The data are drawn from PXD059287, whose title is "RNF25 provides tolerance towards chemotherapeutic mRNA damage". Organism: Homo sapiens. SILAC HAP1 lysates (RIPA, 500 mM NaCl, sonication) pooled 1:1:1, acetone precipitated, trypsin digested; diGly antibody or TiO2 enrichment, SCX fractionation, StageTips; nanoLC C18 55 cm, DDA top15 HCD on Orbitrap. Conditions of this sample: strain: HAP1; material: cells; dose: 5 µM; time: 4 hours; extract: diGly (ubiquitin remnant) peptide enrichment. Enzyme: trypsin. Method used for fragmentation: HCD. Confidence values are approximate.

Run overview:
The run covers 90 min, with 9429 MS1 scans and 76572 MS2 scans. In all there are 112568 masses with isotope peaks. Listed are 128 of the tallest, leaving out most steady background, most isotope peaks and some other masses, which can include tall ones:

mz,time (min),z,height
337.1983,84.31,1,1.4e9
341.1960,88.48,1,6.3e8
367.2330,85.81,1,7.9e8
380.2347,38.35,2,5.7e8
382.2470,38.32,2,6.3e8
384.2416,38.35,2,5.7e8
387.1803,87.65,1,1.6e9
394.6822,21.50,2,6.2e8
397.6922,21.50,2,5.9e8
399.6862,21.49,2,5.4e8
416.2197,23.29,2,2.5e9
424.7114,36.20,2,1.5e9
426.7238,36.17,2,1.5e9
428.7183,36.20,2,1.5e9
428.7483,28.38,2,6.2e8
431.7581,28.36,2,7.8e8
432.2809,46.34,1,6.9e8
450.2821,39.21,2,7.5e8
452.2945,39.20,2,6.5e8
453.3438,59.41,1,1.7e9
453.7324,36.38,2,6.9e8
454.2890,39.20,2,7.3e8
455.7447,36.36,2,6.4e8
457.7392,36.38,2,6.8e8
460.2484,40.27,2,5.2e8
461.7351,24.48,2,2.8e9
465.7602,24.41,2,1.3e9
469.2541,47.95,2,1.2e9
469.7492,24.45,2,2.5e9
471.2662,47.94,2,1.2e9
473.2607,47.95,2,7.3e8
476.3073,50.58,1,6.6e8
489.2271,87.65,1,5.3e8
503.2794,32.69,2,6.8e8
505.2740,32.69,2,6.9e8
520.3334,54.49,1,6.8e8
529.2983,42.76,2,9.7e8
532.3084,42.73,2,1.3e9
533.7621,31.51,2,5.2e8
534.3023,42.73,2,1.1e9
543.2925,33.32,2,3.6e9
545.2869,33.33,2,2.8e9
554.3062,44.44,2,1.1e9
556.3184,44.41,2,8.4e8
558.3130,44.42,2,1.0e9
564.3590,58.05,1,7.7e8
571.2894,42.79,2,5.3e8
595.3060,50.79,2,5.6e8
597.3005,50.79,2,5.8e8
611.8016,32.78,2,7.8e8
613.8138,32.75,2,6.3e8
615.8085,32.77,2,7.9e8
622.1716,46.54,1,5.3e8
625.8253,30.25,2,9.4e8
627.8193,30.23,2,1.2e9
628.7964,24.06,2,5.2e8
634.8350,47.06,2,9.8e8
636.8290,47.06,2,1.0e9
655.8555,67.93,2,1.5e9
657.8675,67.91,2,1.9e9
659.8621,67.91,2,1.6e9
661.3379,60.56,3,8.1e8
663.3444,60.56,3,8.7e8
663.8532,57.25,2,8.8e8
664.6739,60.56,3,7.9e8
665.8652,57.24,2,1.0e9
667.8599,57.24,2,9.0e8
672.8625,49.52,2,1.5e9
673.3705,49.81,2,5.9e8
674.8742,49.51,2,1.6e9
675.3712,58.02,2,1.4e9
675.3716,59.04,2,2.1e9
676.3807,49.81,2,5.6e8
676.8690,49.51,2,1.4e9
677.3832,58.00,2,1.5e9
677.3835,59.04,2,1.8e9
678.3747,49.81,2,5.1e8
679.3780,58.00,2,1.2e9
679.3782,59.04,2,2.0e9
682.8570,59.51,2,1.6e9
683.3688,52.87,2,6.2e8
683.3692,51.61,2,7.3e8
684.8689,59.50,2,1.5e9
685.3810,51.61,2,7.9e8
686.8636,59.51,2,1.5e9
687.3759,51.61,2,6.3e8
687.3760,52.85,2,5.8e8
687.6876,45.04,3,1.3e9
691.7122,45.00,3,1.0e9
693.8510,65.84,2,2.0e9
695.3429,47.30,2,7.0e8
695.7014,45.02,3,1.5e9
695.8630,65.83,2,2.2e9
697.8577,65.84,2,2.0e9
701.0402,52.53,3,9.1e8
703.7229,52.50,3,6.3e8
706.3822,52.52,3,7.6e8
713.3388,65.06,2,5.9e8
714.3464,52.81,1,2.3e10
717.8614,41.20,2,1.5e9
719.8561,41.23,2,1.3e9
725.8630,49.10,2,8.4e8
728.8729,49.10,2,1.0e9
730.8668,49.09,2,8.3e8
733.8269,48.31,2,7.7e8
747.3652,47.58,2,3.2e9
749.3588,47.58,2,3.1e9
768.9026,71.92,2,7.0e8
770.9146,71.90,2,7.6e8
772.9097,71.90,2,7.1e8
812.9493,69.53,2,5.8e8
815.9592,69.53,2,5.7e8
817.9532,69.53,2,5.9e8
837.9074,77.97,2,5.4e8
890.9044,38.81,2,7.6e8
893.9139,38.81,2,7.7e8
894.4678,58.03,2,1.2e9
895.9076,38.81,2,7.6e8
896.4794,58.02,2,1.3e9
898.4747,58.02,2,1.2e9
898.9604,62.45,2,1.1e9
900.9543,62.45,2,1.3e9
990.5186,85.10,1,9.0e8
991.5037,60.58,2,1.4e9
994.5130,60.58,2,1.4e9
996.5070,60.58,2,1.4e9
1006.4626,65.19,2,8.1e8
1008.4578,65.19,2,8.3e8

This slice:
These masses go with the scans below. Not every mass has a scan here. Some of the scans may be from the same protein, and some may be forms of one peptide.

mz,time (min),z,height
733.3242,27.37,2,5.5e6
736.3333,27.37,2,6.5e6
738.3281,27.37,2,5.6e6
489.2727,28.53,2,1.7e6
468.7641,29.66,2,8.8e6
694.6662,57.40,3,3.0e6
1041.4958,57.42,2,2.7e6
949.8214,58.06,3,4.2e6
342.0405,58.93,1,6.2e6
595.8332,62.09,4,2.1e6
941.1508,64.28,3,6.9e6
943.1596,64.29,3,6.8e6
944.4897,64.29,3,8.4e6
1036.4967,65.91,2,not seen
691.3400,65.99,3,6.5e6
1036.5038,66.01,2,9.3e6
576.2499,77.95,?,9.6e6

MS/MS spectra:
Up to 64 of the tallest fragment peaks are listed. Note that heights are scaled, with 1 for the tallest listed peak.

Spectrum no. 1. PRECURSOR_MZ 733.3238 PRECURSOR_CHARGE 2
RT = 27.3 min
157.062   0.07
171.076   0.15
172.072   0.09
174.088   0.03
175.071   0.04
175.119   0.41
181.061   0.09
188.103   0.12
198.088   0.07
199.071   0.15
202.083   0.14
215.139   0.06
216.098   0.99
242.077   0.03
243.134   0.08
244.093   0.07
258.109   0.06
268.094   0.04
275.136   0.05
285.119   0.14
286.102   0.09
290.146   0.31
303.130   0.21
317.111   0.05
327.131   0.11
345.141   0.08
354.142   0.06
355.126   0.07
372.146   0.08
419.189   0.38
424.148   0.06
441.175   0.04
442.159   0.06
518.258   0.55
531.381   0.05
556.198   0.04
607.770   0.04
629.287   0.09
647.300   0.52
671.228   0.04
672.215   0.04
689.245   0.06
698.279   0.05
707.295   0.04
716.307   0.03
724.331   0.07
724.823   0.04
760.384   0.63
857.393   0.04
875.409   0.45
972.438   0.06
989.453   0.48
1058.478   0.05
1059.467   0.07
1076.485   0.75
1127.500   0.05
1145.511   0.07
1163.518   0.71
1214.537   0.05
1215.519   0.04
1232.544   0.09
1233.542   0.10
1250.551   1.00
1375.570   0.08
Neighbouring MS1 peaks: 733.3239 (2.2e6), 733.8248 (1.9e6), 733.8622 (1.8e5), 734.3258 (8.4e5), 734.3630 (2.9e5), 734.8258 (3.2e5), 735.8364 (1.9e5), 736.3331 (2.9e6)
Peptide: TNSSSNDLEVEDR, 0.99
Peak identities: {"157.062": "internal SS-H2O", "174.088": "internal NS-CO", "175.071": "internal SS", "175.119": "y1", "188.103": "a2", "198.088": "b2-H2O", "199.071": "b2-NH3", "202.083": "internal NS", "215.139": "internal LE-CO", "216.098": "b2", "243.134": "internal LE", "275.136": "a3", "285.119": "b3-H2O", "286.102": "b3-NH3", "290.146": "y2", "303.130": "b3", "317.111": "internal SND", "419.189": "y3", "518.258": "y4", "629.287": "y5-H2O", "647.300": "y5", "760.384": "y6", "857.393": "y7-H2O", "875.409": "y7", "989.453": "y8", "1058.478": "y9-H2O", "1059.467": "y9-NH3", "1076.485": "y9", "1145.511": "y10-H2O", "1163.518": "y10", "1232.544": "y11-H2O", "1233.542": "y11-H2O iso1", "1250.551": "y11"}

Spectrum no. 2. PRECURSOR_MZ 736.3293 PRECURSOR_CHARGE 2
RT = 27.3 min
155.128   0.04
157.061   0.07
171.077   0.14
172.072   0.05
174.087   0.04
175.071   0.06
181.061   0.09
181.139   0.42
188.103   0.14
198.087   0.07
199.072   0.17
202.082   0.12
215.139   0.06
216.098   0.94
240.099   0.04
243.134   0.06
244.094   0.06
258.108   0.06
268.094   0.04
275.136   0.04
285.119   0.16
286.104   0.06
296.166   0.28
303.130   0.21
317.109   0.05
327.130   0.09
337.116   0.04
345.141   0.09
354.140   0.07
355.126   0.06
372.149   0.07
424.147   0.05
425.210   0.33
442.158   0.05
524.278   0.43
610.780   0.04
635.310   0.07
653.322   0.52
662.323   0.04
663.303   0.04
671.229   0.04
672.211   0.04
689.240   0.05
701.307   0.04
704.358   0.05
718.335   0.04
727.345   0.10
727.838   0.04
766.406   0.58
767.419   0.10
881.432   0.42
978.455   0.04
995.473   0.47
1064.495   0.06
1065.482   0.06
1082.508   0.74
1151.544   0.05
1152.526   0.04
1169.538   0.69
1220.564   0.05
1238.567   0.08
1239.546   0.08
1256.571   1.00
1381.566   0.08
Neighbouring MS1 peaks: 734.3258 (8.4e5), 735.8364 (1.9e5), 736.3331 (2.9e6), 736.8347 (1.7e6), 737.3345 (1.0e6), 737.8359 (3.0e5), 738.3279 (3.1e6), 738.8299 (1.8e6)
Relative to scan 1, the neutral mass is about 6.01 Da heavier. Shared peaks include that scan's b2 and b3. Shifted by that mass: scan 1's y3 to 425.210, y4 to 524.278, y5 to 653.322, y6 to 766.406, y7 to 881.432.
Peptide: TNSSSNDLEVEDR(+6), 0.90
Peak identities: {"157.061": "internal SS-H2O", "174.087": "internal NS-CO", "175.071": "internal SS", "181.139": "y1", "188.103": "a2", "198.087": "b2-H2O", "199.072": "b2-NH3", "202.082": "internal NS", "215.139": "internal LE-CO", "216.098": "b2", "243.134": "internal LE", "275.136": "a3", "285.119": "b3-H2O", "286.104": "b3-NH3", "296.166": "y2", "303.130": "b3", "317.109": "internal SND", "372.149": "b4-H2O", "425.210": "y3", "524.278": "y4", "635.310": "y5-H2O", "653.322": "y5", "689.240": "b7-NH3", "766.406": "y6", "881.432": "y7", "978.455": "y8-NH3", "995.473": "y8", "1064.495": "y9-H2O", "1065.482": "y9-NH3", "1082.508": "y9", "1169.538": "y10", "1238.567": "y11-H2O", "1239.546": "y11-NH3", "1256.571": "y11"}

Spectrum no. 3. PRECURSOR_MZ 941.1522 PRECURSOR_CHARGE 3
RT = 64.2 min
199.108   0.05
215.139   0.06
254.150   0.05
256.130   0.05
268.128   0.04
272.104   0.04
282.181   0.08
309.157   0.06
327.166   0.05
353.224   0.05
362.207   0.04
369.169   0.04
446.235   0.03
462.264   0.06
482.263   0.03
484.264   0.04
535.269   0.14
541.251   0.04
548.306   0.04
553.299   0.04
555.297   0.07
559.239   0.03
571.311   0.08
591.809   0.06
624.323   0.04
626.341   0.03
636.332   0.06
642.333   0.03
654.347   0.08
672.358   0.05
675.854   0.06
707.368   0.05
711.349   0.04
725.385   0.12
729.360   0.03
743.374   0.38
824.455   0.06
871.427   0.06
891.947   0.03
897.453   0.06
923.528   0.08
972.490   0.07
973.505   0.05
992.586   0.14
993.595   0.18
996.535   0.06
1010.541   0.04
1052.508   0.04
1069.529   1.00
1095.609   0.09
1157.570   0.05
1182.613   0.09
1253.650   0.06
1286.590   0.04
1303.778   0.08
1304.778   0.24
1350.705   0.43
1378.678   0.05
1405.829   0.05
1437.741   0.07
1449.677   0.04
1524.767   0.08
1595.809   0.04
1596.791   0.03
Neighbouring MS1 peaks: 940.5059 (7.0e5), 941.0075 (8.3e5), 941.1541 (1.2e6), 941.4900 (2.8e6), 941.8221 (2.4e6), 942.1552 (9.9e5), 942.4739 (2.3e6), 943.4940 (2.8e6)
Peptide: TAPTSTIAPGVVMASSPALPTQPAEEAAR, 0.95; else TAPTSITAPGVVMASSPALPTQPAEEAAR, 0.05
Two adjacent residues could be the other way round.
Peak identities, taking the likeliest candidate: {"199.108": "internal PT", "215.139": "internal TI", "254.150": "internal PGV", "256.130": "internal SPA", "282.181": "internal IAP", "309.157": "internal PTQ-H2O", "327.166": "internal PTQ", "446.235": "y4", "535.269": "y10 2+", "555.297": "internal PGVVMA", "571.311": "internal PTSTIA", "591.809": "y11 2+", "654.347": "b7-H2O", "672.358": "b7", "675.854": "y13 2+", "725.385": "b8-H2O", "743.374": "y7", "871.427": "y8", "996.535": "b11", "1052.508": "y10-NH3", "1069.529": "y10", "1095.609": "b12", "1182.613": "y11", "1253.650": "y12", "1350.705": "y13", "1437.741": "y14", "1524.767": "y15", "1595.809": "y16"}

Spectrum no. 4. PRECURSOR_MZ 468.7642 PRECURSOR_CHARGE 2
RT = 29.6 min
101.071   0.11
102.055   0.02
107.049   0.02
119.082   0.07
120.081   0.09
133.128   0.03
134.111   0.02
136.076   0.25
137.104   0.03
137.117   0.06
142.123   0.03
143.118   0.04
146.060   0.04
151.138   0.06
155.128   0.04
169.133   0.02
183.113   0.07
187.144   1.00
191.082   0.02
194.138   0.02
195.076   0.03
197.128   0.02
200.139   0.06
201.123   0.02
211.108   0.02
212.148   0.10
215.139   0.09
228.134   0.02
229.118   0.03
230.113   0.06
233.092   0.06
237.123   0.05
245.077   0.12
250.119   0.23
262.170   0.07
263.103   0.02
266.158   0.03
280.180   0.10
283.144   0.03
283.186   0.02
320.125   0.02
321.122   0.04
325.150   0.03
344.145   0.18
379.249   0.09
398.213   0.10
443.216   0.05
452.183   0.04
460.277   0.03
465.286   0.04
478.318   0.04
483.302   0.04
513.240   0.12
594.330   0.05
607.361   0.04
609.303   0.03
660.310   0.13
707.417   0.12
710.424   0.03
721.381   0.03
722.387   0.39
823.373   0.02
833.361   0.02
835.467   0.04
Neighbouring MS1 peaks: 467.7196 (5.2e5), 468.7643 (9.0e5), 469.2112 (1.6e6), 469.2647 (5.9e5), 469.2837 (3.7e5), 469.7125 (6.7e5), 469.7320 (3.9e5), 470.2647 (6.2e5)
Peptide: TIDEVVEK(+4), 0.99
Peak identities: {"102.055": "E immonium", "133.128": "y1-H2O", "134.111": "y1-NH3", "151.138": "y1", "187.144": "a2", "197.128": "b2-H2O", "215.139": "b2", "262.170": "y2-H2O", "280.180": "y2", "344.145": "internal DEV", "379.249": "y3", "443.216": "internal DEVV", "478.318": "y4", "607.361": "y5", "722.387": "y6", "835.467": "y7"}

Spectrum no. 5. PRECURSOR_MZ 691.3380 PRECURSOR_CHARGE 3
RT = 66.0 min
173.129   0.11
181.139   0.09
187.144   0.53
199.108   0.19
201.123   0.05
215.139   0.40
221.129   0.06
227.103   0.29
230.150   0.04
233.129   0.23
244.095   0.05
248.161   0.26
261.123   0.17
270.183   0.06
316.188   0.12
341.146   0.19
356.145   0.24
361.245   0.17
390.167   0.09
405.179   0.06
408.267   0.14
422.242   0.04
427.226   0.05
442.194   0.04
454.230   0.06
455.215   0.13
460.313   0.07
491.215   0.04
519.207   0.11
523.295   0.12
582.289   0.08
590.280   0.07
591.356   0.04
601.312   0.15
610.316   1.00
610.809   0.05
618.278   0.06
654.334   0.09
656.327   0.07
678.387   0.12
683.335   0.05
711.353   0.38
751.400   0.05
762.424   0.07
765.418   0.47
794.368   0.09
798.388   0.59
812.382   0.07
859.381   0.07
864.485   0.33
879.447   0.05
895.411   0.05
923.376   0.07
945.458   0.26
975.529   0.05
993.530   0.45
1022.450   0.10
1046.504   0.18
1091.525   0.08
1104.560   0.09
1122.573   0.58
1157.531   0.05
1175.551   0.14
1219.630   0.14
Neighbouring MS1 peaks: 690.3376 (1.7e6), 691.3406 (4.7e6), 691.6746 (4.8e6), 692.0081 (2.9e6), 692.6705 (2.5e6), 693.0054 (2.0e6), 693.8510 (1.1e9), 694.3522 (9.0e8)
Peptide: TLTPAGDLQETFSGMDQVR(+6), 0.99
Peak identities: {"181.139": "y1", "187.144": "a2", "215.139": "b2", "244.095": "internal AGD", "316.188": "b3", "341.146": "internal PAGD", "408.267": "y3", "454.230": "internal PAGDL", "523.295": "y4", "582.289": "internal PAGDLQ", "654.334": "y5", "656.327": "b7", "711.353": "y6", "751.400": "b8-H2O", "798.388": "y7", "945.458": "y8", "1046.504": "y9", "1157.531": "y10-H2O", "1175.551": "y10"}

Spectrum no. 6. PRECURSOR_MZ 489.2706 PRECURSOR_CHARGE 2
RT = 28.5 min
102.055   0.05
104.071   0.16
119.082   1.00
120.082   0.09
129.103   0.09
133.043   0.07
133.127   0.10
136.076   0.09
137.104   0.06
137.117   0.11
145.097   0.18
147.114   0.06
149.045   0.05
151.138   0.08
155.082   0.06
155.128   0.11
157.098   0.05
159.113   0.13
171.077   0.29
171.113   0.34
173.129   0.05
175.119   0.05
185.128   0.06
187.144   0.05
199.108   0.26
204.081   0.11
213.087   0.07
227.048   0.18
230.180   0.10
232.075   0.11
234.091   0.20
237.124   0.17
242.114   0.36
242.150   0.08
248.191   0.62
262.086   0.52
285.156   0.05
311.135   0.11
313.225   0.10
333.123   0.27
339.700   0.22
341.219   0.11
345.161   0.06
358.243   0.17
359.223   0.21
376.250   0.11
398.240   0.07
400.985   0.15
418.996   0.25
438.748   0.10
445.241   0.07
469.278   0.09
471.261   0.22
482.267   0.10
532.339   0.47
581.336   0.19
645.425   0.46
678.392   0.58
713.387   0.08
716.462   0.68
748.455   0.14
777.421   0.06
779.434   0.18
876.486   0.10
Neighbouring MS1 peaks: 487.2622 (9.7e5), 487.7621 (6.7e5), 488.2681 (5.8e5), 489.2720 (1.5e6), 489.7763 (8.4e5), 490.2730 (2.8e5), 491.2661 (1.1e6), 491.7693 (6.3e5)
Peptide: TPTPPEVTK(+8), 0.90
Peak identities: {"102.055": "E immonium", "137.117": "y1-H2O", "155.128": "y1", "171.113": "a2", "199.108": "b2", "339.700": "y6 2+", "438.748": "y8 2+", "581.336": "y5", "678.392": "y6", "779.434": "y7", "876.486": "y8"}

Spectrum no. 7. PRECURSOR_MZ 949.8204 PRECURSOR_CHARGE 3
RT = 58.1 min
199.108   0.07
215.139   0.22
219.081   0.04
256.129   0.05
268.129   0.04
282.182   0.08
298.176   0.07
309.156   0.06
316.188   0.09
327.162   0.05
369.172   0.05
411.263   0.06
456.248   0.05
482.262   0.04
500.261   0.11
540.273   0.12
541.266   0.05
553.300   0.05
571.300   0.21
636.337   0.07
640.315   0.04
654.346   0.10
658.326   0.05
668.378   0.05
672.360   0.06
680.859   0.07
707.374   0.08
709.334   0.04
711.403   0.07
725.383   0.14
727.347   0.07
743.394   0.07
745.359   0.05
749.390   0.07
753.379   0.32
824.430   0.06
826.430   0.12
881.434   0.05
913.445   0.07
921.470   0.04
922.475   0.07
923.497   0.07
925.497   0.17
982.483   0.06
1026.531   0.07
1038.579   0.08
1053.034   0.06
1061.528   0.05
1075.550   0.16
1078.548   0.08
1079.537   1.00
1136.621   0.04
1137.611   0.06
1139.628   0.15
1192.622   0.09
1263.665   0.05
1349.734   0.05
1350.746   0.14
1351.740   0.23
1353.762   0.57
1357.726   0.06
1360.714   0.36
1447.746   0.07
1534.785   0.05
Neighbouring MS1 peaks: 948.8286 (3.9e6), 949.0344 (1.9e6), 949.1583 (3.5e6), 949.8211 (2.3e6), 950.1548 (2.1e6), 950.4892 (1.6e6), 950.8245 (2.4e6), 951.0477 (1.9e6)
Peptide: TAPTSTIAPGVVM(ox)ASSPALPTQPAEEAAR(+10), 0.85; else something unlisted, 0.15
Peak identities: {"199.108": "internal PT", "215.139": "internal TI", "219.081": "internal M(ox)A", "256.129": "internal SPA", "282.182": "internal IAP", "456.248": "y4", "540.273": "y10 2+", "541.266": "b6-H2O", "654.346": "b7-H2O", "672.360": "b7", "680.859": "y13 2+", "725.383": "b8-H2O", "743.394": "b8", "753.379": "y7", "881.434": "y8", "982.483": "y9", "1053.034": "y21 2+", "1061.528": "y10-H2O", "1079.537": "y10", "1192.622": "y11", "1263.665": "y12", "1360.714": "y13", "1447.746": "y14", "1534.785": "y15"}

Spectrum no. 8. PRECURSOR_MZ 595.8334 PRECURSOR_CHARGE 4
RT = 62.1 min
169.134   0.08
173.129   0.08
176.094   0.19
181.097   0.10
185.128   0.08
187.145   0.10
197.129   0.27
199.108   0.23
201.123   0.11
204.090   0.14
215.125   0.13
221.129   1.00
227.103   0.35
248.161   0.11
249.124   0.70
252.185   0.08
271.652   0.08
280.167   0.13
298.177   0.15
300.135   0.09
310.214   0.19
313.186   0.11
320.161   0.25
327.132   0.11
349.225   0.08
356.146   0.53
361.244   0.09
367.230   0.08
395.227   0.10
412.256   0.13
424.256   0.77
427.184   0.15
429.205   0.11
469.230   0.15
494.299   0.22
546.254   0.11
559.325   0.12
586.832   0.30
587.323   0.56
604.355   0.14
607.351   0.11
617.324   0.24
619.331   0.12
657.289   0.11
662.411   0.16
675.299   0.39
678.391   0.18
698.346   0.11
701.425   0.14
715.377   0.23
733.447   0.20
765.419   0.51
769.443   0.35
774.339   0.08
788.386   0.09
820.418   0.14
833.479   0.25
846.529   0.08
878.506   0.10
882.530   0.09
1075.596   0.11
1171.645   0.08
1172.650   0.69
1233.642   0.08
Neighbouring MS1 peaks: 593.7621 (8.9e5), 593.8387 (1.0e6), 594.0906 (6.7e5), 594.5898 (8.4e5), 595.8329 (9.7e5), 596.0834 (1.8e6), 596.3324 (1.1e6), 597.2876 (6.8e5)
Peptide: not identified

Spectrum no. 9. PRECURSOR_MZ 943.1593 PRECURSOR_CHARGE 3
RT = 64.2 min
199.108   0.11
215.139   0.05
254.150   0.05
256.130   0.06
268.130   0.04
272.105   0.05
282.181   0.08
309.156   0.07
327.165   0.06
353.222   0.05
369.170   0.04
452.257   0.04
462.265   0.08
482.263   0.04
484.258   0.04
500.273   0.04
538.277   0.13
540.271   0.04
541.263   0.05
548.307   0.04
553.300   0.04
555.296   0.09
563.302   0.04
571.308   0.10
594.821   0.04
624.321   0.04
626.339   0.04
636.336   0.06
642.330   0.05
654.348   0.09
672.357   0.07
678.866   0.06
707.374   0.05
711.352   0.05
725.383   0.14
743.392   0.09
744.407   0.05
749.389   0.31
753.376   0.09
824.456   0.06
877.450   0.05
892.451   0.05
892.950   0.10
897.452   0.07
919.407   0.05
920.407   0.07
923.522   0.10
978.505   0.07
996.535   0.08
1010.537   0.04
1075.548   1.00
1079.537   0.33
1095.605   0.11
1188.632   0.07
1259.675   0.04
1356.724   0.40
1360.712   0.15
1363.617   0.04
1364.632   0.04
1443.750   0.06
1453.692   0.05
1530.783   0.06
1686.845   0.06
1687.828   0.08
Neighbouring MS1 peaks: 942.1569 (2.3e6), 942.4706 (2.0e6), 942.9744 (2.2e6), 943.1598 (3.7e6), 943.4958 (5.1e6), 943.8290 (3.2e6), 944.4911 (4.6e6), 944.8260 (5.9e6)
Against scan 3, this peptide measures about 6.02 Da heavier. Recurring here: that scan's b7, b11 and b12. Moved by the same mass, divided by the ion's charge: scan 3's y4 to 452.257, y7 to 749.389, y8 to 877.450, y10 to 1075.548, y10 2+ to 538.277.
Peptide: TAPTSTIAPGVVMASSPALPTQPAEEAAR(+6), 0.98
Peak identities: {"199.108": "internal PT", "215.139": "internal TI", "254.150": "internal PGV", "256.130": "internal SPA", "282.181": "internal IAP", "309.156": "internal PTQ-H2O", "327.165": "internal PTQ", "353.222": "internal PGVV", "452.257": "y4", "484.258": "internal PGVVM", "500.273": "internal PTSTI", "538.277": "y10 2+", "541.263": "b6-H2O", "555.296": "internal PGVVMA", "571.308": "internal PTSTIA", "594.821": "y11 2+", "654.348": "b7-H2O", "672.357": "b7", "678.866": "y13 2+", "725.383": "b8-H2O", "743.392": "b8", "749.389": "y7", "877.450": "y8", "978.505": "y9", "996.535": "b11", "1075.548": "y10", "1095.605": "b12", "1188.632": "y11", "1259.675": "y12", "1356.724": "y13", "1443.750": "y14", "1530.783": "y15"}

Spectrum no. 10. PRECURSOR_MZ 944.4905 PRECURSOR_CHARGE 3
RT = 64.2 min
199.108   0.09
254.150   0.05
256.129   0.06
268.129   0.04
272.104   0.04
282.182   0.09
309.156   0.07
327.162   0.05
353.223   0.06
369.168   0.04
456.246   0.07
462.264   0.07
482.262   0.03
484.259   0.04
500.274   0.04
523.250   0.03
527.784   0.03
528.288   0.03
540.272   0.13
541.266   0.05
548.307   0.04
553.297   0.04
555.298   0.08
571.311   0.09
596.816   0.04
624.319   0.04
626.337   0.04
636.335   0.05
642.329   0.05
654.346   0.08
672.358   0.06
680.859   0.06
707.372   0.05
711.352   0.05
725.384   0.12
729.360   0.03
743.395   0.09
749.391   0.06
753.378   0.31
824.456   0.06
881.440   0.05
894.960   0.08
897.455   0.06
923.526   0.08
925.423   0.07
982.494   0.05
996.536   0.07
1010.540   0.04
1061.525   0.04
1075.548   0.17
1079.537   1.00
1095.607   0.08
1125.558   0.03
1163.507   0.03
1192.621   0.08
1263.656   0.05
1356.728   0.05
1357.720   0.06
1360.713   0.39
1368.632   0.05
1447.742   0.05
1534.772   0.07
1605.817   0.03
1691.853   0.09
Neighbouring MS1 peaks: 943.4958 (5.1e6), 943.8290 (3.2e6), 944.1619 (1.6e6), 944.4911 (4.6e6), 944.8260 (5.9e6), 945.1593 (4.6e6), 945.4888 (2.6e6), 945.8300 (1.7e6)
Against scan 3, this peptide measures about 10.01 Da heavier. Shared peaks include scan 3's b7, b11 and b12. Shifted by that mass, divided by the ion's charge: that scan's y4 to 456.246, y7 to 753.378, y8 to 881.440, y10 to 1079.537, y10 2+ to 540.272.
Peptide: TAPTSTIAPGVVMASSPALPTQPAEEAAR(+10), 0.98
Peak identities: {"199.108": "internal PT", "254.150": "internal PGV", "256.129": "internal SPA", "282.182": "internal IAP", "456.246": "y4", "484.259": "internal PGVVM", "500.274": "internal PTSTI", "540.272": "y10 2+", "541.266": "b6-H2O", "555.298": "internal PGVVMA", "571.311": "internal PTSTIA", "596.816": "y11 2+", "654.346": "b7-H2O", "672.358": "b7", "680.859": "y13 2+", "725.384": "b8-H2O", "743.395": "b8", "753.378": "y7", "881.440": "y8", "982.494": "y9", "996.536": "b11", "1061.525": "y10-H2O", "1079.537": "y10", "1095.607": "b12", "1192.621": "y11", "1263.656": "y12", "1360.713": "y13", "1447.742": "y14", "1534.772": "y15", "1605.817": "y16"}

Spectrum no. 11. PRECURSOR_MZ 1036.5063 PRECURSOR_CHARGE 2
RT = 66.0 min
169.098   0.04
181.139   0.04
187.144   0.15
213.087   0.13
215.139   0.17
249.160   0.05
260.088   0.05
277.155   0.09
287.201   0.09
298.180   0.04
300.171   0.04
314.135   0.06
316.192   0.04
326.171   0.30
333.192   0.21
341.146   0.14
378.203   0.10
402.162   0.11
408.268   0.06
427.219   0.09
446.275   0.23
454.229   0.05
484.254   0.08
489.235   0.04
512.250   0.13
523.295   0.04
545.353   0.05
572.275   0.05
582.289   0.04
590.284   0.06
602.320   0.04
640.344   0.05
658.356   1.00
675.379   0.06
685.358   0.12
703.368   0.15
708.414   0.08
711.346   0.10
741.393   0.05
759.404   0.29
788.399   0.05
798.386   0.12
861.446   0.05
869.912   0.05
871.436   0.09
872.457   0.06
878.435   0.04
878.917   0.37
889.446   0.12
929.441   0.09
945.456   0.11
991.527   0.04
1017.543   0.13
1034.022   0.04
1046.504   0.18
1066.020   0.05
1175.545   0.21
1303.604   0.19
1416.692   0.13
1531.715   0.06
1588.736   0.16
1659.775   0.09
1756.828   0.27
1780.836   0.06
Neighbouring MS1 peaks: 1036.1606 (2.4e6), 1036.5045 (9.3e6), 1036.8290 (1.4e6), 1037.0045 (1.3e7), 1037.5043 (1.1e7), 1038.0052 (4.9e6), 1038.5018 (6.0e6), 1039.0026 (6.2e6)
The same neutral mass as scan 5, at another charge and at about the same time. The peaks in common include that scan's b2, y1, y3, y4, y7, y8, y9 and y10.
Peptide: TLTPAGDLQETFSGMDQVR(+6), 0.99
Peak identities: {"181.139": "y1", "187.144": "a2", "215.139": "b2", "341.146": "internal PAGD", "408.268": "y3", "454.229": "internal PAGDL", "523.295": "y4", "582.289": "internal PAGDLQ", "798.386": "y7", "869.912": "y16-H2O 2+", "878.917": "y16 2+", "929.441": "y17 2+", "945.456": "y8", "1046.504": "y9", "1175.545": "y10", "1303.604": "y11", "1416.692": "y12", "1531.715": "y13", "1588.736": "y14", "1659.775": "y15", "1756.828": "y16"}

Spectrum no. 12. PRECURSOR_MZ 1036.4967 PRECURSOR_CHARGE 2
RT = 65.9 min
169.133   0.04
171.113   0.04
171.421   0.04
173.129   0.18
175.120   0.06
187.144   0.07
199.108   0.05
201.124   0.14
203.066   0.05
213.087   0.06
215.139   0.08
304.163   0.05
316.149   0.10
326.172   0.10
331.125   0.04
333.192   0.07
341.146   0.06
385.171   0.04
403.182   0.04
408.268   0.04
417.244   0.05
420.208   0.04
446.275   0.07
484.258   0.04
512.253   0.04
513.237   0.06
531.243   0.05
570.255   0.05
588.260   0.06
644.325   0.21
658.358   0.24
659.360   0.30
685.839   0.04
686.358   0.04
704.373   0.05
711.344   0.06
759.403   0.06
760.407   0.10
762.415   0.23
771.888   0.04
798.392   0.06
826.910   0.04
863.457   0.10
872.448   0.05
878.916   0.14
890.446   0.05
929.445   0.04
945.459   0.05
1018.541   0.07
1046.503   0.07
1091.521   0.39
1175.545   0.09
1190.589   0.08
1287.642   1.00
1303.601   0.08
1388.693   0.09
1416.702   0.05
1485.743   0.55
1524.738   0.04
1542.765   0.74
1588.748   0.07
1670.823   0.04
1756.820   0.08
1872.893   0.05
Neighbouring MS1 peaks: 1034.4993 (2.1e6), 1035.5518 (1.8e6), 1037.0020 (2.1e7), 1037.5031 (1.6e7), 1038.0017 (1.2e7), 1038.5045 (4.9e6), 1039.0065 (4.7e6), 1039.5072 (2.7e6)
The same neutral mass as scan 5, in a different charge state and at about the same time. The peaks in common include scan 5's b2, y3, y6, y7, y8, y9 and y10.
Peptide: TLTPAGDLQETFSGMDQVR(+6), 0.90
Peak identities: {"187.144": "a2", "215.139": "b2", "408.268": "y3", "711.344": "y6", "798.392": "y7", "878.916": "y16 2+", "929.445": "y17 2+", "945.459": "y8", "1046.503": "y9", "1175.545": "y10", "1303.601": "y11", "1416.702": "y12", "1588.748": "y14", "1756.820": "y16"}

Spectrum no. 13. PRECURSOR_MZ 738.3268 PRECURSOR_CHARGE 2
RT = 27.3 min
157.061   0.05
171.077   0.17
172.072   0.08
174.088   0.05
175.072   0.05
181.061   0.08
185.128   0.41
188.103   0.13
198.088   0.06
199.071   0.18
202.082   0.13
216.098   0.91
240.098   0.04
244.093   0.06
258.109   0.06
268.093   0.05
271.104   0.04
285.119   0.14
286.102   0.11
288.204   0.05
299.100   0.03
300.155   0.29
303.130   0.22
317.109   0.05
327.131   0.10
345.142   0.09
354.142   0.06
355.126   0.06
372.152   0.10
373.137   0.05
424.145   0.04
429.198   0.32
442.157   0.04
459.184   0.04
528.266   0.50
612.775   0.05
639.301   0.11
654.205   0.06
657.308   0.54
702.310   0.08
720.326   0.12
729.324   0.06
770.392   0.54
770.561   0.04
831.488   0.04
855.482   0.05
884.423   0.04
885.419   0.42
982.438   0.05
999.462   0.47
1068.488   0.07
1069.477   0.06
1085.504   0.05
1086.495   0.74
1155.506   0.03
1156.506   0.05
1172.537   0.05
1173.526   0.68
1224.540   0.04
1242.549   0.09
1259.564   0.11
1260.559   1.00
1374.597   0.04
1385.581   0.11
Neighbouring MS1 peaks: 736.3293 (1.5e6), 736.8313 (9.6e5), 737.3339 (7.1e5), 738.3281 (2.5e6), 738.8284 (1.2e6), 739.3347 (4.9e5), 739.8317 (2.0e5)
Relative to scan 1, the neutral mass is about 10.01 Da heavier. Recurring here: scan 1's b2 and b3. Moved by the same mass: scan 1's y1 to 185.128, y2 to 300.155, y3 to 429.198, y4 to 528.266, y5 to 657.308.
Peptide: TNSSSNDLEVEDR(+10), 0.99
Peak identities: {"157.061": "internal SS-H2O", "174.088": "internal NS-CO", "175.072": "internal SS", "185.128": "y1", "188.103": "a2", "198.088": "b2-H2O", "199.071": "b2-NH3", "202.082": "internal NS", "216.098": "b2", "285.119": "b3-H2O", "286.102": "b3-NH3", "299.100": "internal SND-H2O", "300.155": "y2", "303.130": "b3", "317.109": "internal SND", "372.152": "b4-H2O", "373.137": "b4-NH3", "429.198": "y3", "459.184": "b5-H2O", "528.266": "y4", "639.301": "y5-H2O", "657.308": "y5", "729.324": "precursor-H2O 2+", "770.392": "y6", "885.419": "y7", "982.438": "y8-NH3", "999.462": "y8", "1068.488": "y9-H2O", "1069.477": "y9-NH3", "1086.495": "y9", "1155.506": "y10-H2O", "1156.506": "y10-NH3", "1173.526": "y10", "1242.549": "y11-H2O", "1260.559": "y11", "1374.597": "y12"}

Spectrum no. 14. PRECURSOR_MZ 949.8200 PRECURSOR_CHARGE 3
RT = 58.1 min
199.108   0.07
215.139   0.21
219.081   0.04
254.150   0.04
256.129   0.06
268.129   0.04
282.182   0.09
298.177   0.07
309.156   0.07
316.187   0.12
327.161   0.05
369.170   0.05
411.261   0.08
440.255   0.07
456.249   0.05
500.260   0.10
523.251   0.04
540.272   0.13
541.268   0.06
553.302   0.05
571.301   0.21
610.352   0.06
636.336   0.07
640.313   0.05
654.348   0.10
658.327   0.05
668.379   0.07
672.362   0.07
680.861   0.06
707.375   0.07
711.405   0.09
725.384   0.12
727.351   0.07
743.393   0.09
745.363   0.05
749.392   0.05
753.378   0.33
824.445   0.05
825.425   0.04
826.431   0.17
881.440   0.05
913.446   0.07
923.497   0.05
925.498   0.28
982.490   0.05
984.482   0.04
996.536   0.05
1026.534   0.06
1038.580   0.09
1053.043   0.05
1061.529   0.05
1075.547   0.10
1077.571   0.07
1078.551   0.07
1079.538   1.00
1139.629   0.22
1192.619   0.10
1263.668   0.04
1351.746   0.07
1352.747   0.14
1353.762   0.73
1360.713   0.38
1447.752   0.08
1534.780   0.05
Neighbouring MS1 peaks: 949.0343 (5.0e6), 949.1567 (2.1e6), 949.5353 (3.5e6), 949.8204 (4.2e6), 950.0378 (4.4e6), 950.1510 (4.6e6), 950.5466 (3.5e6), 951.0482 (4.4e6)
Same precursor as scan 7 and at about the same time. Recurring here: scan 7's y10 2+, y11, y12, y13, y13 2+, y14, y15 and y21 2+.
Peptide: TAPTSTIAPGVVM(ox)ASSPALPTQPAEEAAR(+10), 0.90
Peak identities: {"199.108": "internal PT", "215.139": "internal TI", "219.081": "internal M(ox)A", "254.150": "internal PGV", "256.129": "internal SPA", "282.182": "internal IAP", "440.255": "internal LPTQ", "456.249": "y4", "540.272": "y10 2+", "541.268": "b6-H2O", "654.348": "b7-H2O", "672.362": "b7", "680.861": "y13 2+", "725.384": "b8-H2O", "743.393": "b8", "753.378": "y7", "881.440": "y8", "982.490": "y9", "996.536": "b11", "1053.043": "y21 2+", "1061.529": "y10-H2O", "1079.538": "y10", "1192.619": "y11", "1263.668": "y12", "1360.713": "y13", "1447.752": "y14", "1534.780": "y15"}

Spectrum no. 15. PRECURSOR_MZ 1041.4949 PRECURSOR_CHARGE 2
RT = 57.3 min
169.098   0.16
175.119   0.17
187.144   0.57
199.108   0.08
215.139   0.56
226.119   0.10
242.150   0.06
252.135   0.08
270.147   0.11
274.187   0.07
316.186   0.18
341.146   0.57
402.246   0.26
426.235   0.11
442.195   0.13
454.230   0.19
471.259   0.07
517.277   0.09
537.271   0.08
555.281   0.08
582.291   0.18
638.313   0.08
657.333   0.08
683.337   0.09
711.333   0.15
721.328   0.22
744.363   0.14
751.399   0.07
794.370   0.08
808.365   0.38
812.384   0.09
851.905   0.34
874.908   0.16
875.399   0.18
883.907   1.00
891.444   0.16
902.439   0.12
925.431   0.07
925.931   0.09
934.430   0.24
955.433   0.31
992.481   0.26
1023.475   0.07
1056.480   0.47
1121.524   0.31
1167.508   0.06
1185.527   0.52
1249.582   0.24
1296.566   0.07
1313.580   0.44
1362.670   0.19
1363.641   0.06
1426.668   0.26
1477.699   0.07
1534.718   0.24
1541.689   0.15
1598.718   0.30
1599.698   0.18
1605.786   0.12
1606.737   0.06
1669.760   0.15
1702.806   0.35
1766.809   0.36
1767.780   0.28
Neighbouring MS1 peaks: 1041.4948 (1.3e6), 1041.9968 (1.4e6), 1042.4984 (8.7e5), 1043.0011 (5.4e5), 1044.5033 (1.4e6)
Compared with scan 11, the neutral mass is about 9.98 Da heavier. Recurring here: that scan's b2. Shifted by that mass: that scan's y7 to 808.365, y8 to 955.433, y9 to 1056.480, y10 to 1185.527, y11 to 1313.580.
Peptide: TLTPAGDLQETFSGM(ox)DQVR, 0.99
Peak identities: {"169.098": "internal PA", "175.119": "y1", "187.144": "a2", "199.108": "internal TP", "215.139": "b2", "226.119": "internal PAG", "242.150": "internal LQ", "252.135": "internal TPA-H2O", "270.147": "internal TPA", "274.187": "y2", "316.186": "b3", "341.146": "internal PAGD", "402.246": "y3", "454.230": "internal PAGDL", "517.277": "y4", "582.291": "internal PAGDLQ", "638.313": "b7-H2O", "657.333": "y6-CH4SO", "721.328": "y6", "744.363": "y7-CH4SO", "751.399": "b8-H2O", "808.365": "y7", "851.905": "y16-CH4SO 2+", "874.908": "y16-H2O 2+", "875.399": "y16-NH3 2+", "883.907": "y16 2+", "925.431": "y17-H2O 2+", "925.931": "y17-H2O 2+ iso1", "934.430": "y17 2+", "955.433": "y8", "992.481": "y9-CH4SO", "1056.480": "y9", "1121.524": "y10-CH4SO", "1167.508": "y10-H2O", "1185.527": "y10", "1249.582": "y11-CH4SO", "1296.566": "y11-NH3", "1313.580": "y11", "1362.670": "y12-CH4SO", "1426.668": "y12", "1477.699": "y13-CH4SO", "1534.718": "y14-CH4SO", "1541.689": "y13", "1598.718": "y14", "1669.760": "y15", "1702.806": "y16-CH4SO", "1766.809": "y16"}

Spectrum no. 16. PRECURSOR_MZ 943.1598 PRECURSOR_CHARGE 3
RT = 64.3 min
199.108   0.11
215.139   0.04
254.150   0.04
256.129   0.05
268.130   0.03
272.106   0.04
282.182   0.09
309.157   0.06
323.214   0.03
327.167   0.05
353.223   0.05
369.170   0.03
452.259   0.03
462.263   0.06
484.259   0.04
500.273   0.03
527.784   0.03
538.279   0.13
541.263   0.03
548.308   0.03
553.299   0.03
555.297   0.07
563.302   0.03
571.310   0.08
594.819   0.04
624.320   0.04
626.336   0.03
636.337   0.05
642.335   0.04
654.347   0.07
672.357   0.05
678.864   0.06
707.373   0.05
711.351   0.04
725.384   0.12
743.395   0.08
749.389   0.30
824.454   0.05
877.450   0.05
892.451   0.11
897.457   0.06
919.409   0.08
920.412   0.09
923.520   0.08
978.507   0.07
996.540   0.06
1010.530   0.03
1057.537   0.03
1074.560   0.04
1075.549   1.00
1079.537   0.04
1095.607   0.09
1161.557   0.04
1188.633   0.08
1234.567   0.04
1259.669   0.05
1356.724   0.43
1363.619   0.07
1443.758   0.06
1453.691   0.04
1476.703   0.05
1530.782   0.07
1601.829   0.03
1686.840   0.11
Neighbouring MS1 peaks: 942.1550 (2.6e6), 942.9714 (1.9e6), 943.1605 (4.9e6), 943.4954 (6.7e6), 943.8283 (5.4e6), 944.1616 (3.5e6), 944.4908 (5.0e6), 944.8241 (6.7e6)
Same precursor as scan 9 and at about the same time. The peaks in common include scan 9's y10 2+, y11, y11 2+, y12, y13, y13 2+, y14 and y15.
Peptide: TAPTSTIAPGVVMASSPALPTQPAEEAAR(+6), 0.98
Peak identities: {"199.108": "internal PT", "215.139": "internal TI", "254.150": "internal PGV", "256.129": "internal SPA", "282.182": "internal IAP", "309.157": "internal PTQ-H2O", "323.214": "y3", "327.167": "internal PTQ", "452.259": "y4", "484.259": "internal PGVVM", "500.273": "internal PTSTI", "538.279": "y10 2+", "541.263": "b6-H2O", "555.297": "internal PGVVMA", "571.310": "internal PTSTIA", "594.819": "y11 2+", "654.347": "b7-H2O", "672.357": "b7", "678.864": "y13 2+", "725.384": "b8-H2O", "743.395": "b8", "749.389": "y7", "877.450": "y8", "996.540": "b11", "1057.537": "y10-H2O", "1075.549": "y10", "1095.607": "b12", "1188.633": "y11", "1259.669": "y12", "1356.724": "y13", "1443.758": "y14", "1530.782": "y15", "1601.829": "y16"}

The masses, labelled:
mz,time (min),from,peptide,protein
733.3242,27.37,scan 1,TNSSSNDLEVEDR,SKA3
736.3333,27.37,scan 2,TNSSSNDLEVEDR(+6),SKA3
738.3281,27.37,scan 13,TNSSSNDLEVEDR(+10),SKA3
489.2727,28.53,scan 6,TPTPPEVTK(+8),SKA3
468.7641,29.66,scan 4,TIDEVVEK(+4),PITRM1
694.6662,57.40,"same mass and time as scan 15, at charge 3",TLTPAGDLQETFSGM(ox)DQVR,PITRM1
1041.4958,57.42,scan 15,TLTPAGDLQETFSGM(ox)DQVR,PITRM1
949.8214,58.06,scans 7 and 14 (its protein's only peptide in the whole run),TAPTSTIAPGVVM(ox)ASSPALPTQPAEEAAR(+10),CREB1 (rests on one peptide)
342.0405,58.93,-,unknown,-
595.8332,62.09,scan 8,unknown,-
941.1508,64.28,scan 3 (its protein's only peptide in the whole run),TAPTSTIAPGVVMASSPALPTQPAEEAAR,CREB1 (rests on one peptide)
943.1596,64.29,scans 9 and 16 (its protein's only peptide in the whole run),TAPTSTIAPGVVMASSPALPTQPAEEAAR(+6),CREB1 (rests on one peptide)
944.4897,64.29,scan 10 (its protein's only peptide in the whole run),TAPTSTIAPGVVMASSPALPTQPAEEAAR(+10),CREB1 (rests on one peptide)
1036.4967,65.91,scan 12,TLTPAGDLQETFSGMDQVR(+6),PITRM1
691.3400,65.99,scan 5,TLTPAGDLQETFSGMDQVR(+6),PITRM1
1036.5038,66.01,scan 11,TLTPAGDLQETFSGMDQVR(+6),PITRM1
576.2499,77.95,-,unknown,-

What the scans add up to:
- Scans 1, 2, 6 and 13: 2 peptides of Spindle and kinetochore-associated protein 3 (SKA3, Q8IX90). These scans cover residues 315-327 and 358-366 of its 412 residues.
- Scans 4, 5, 11, 12 and 15: 2 peptides of Presequence protease, mitochondrial (PITRM1, Q5JRX3). These scans cover residues 411-418 and 729-747 of its 1037 residues.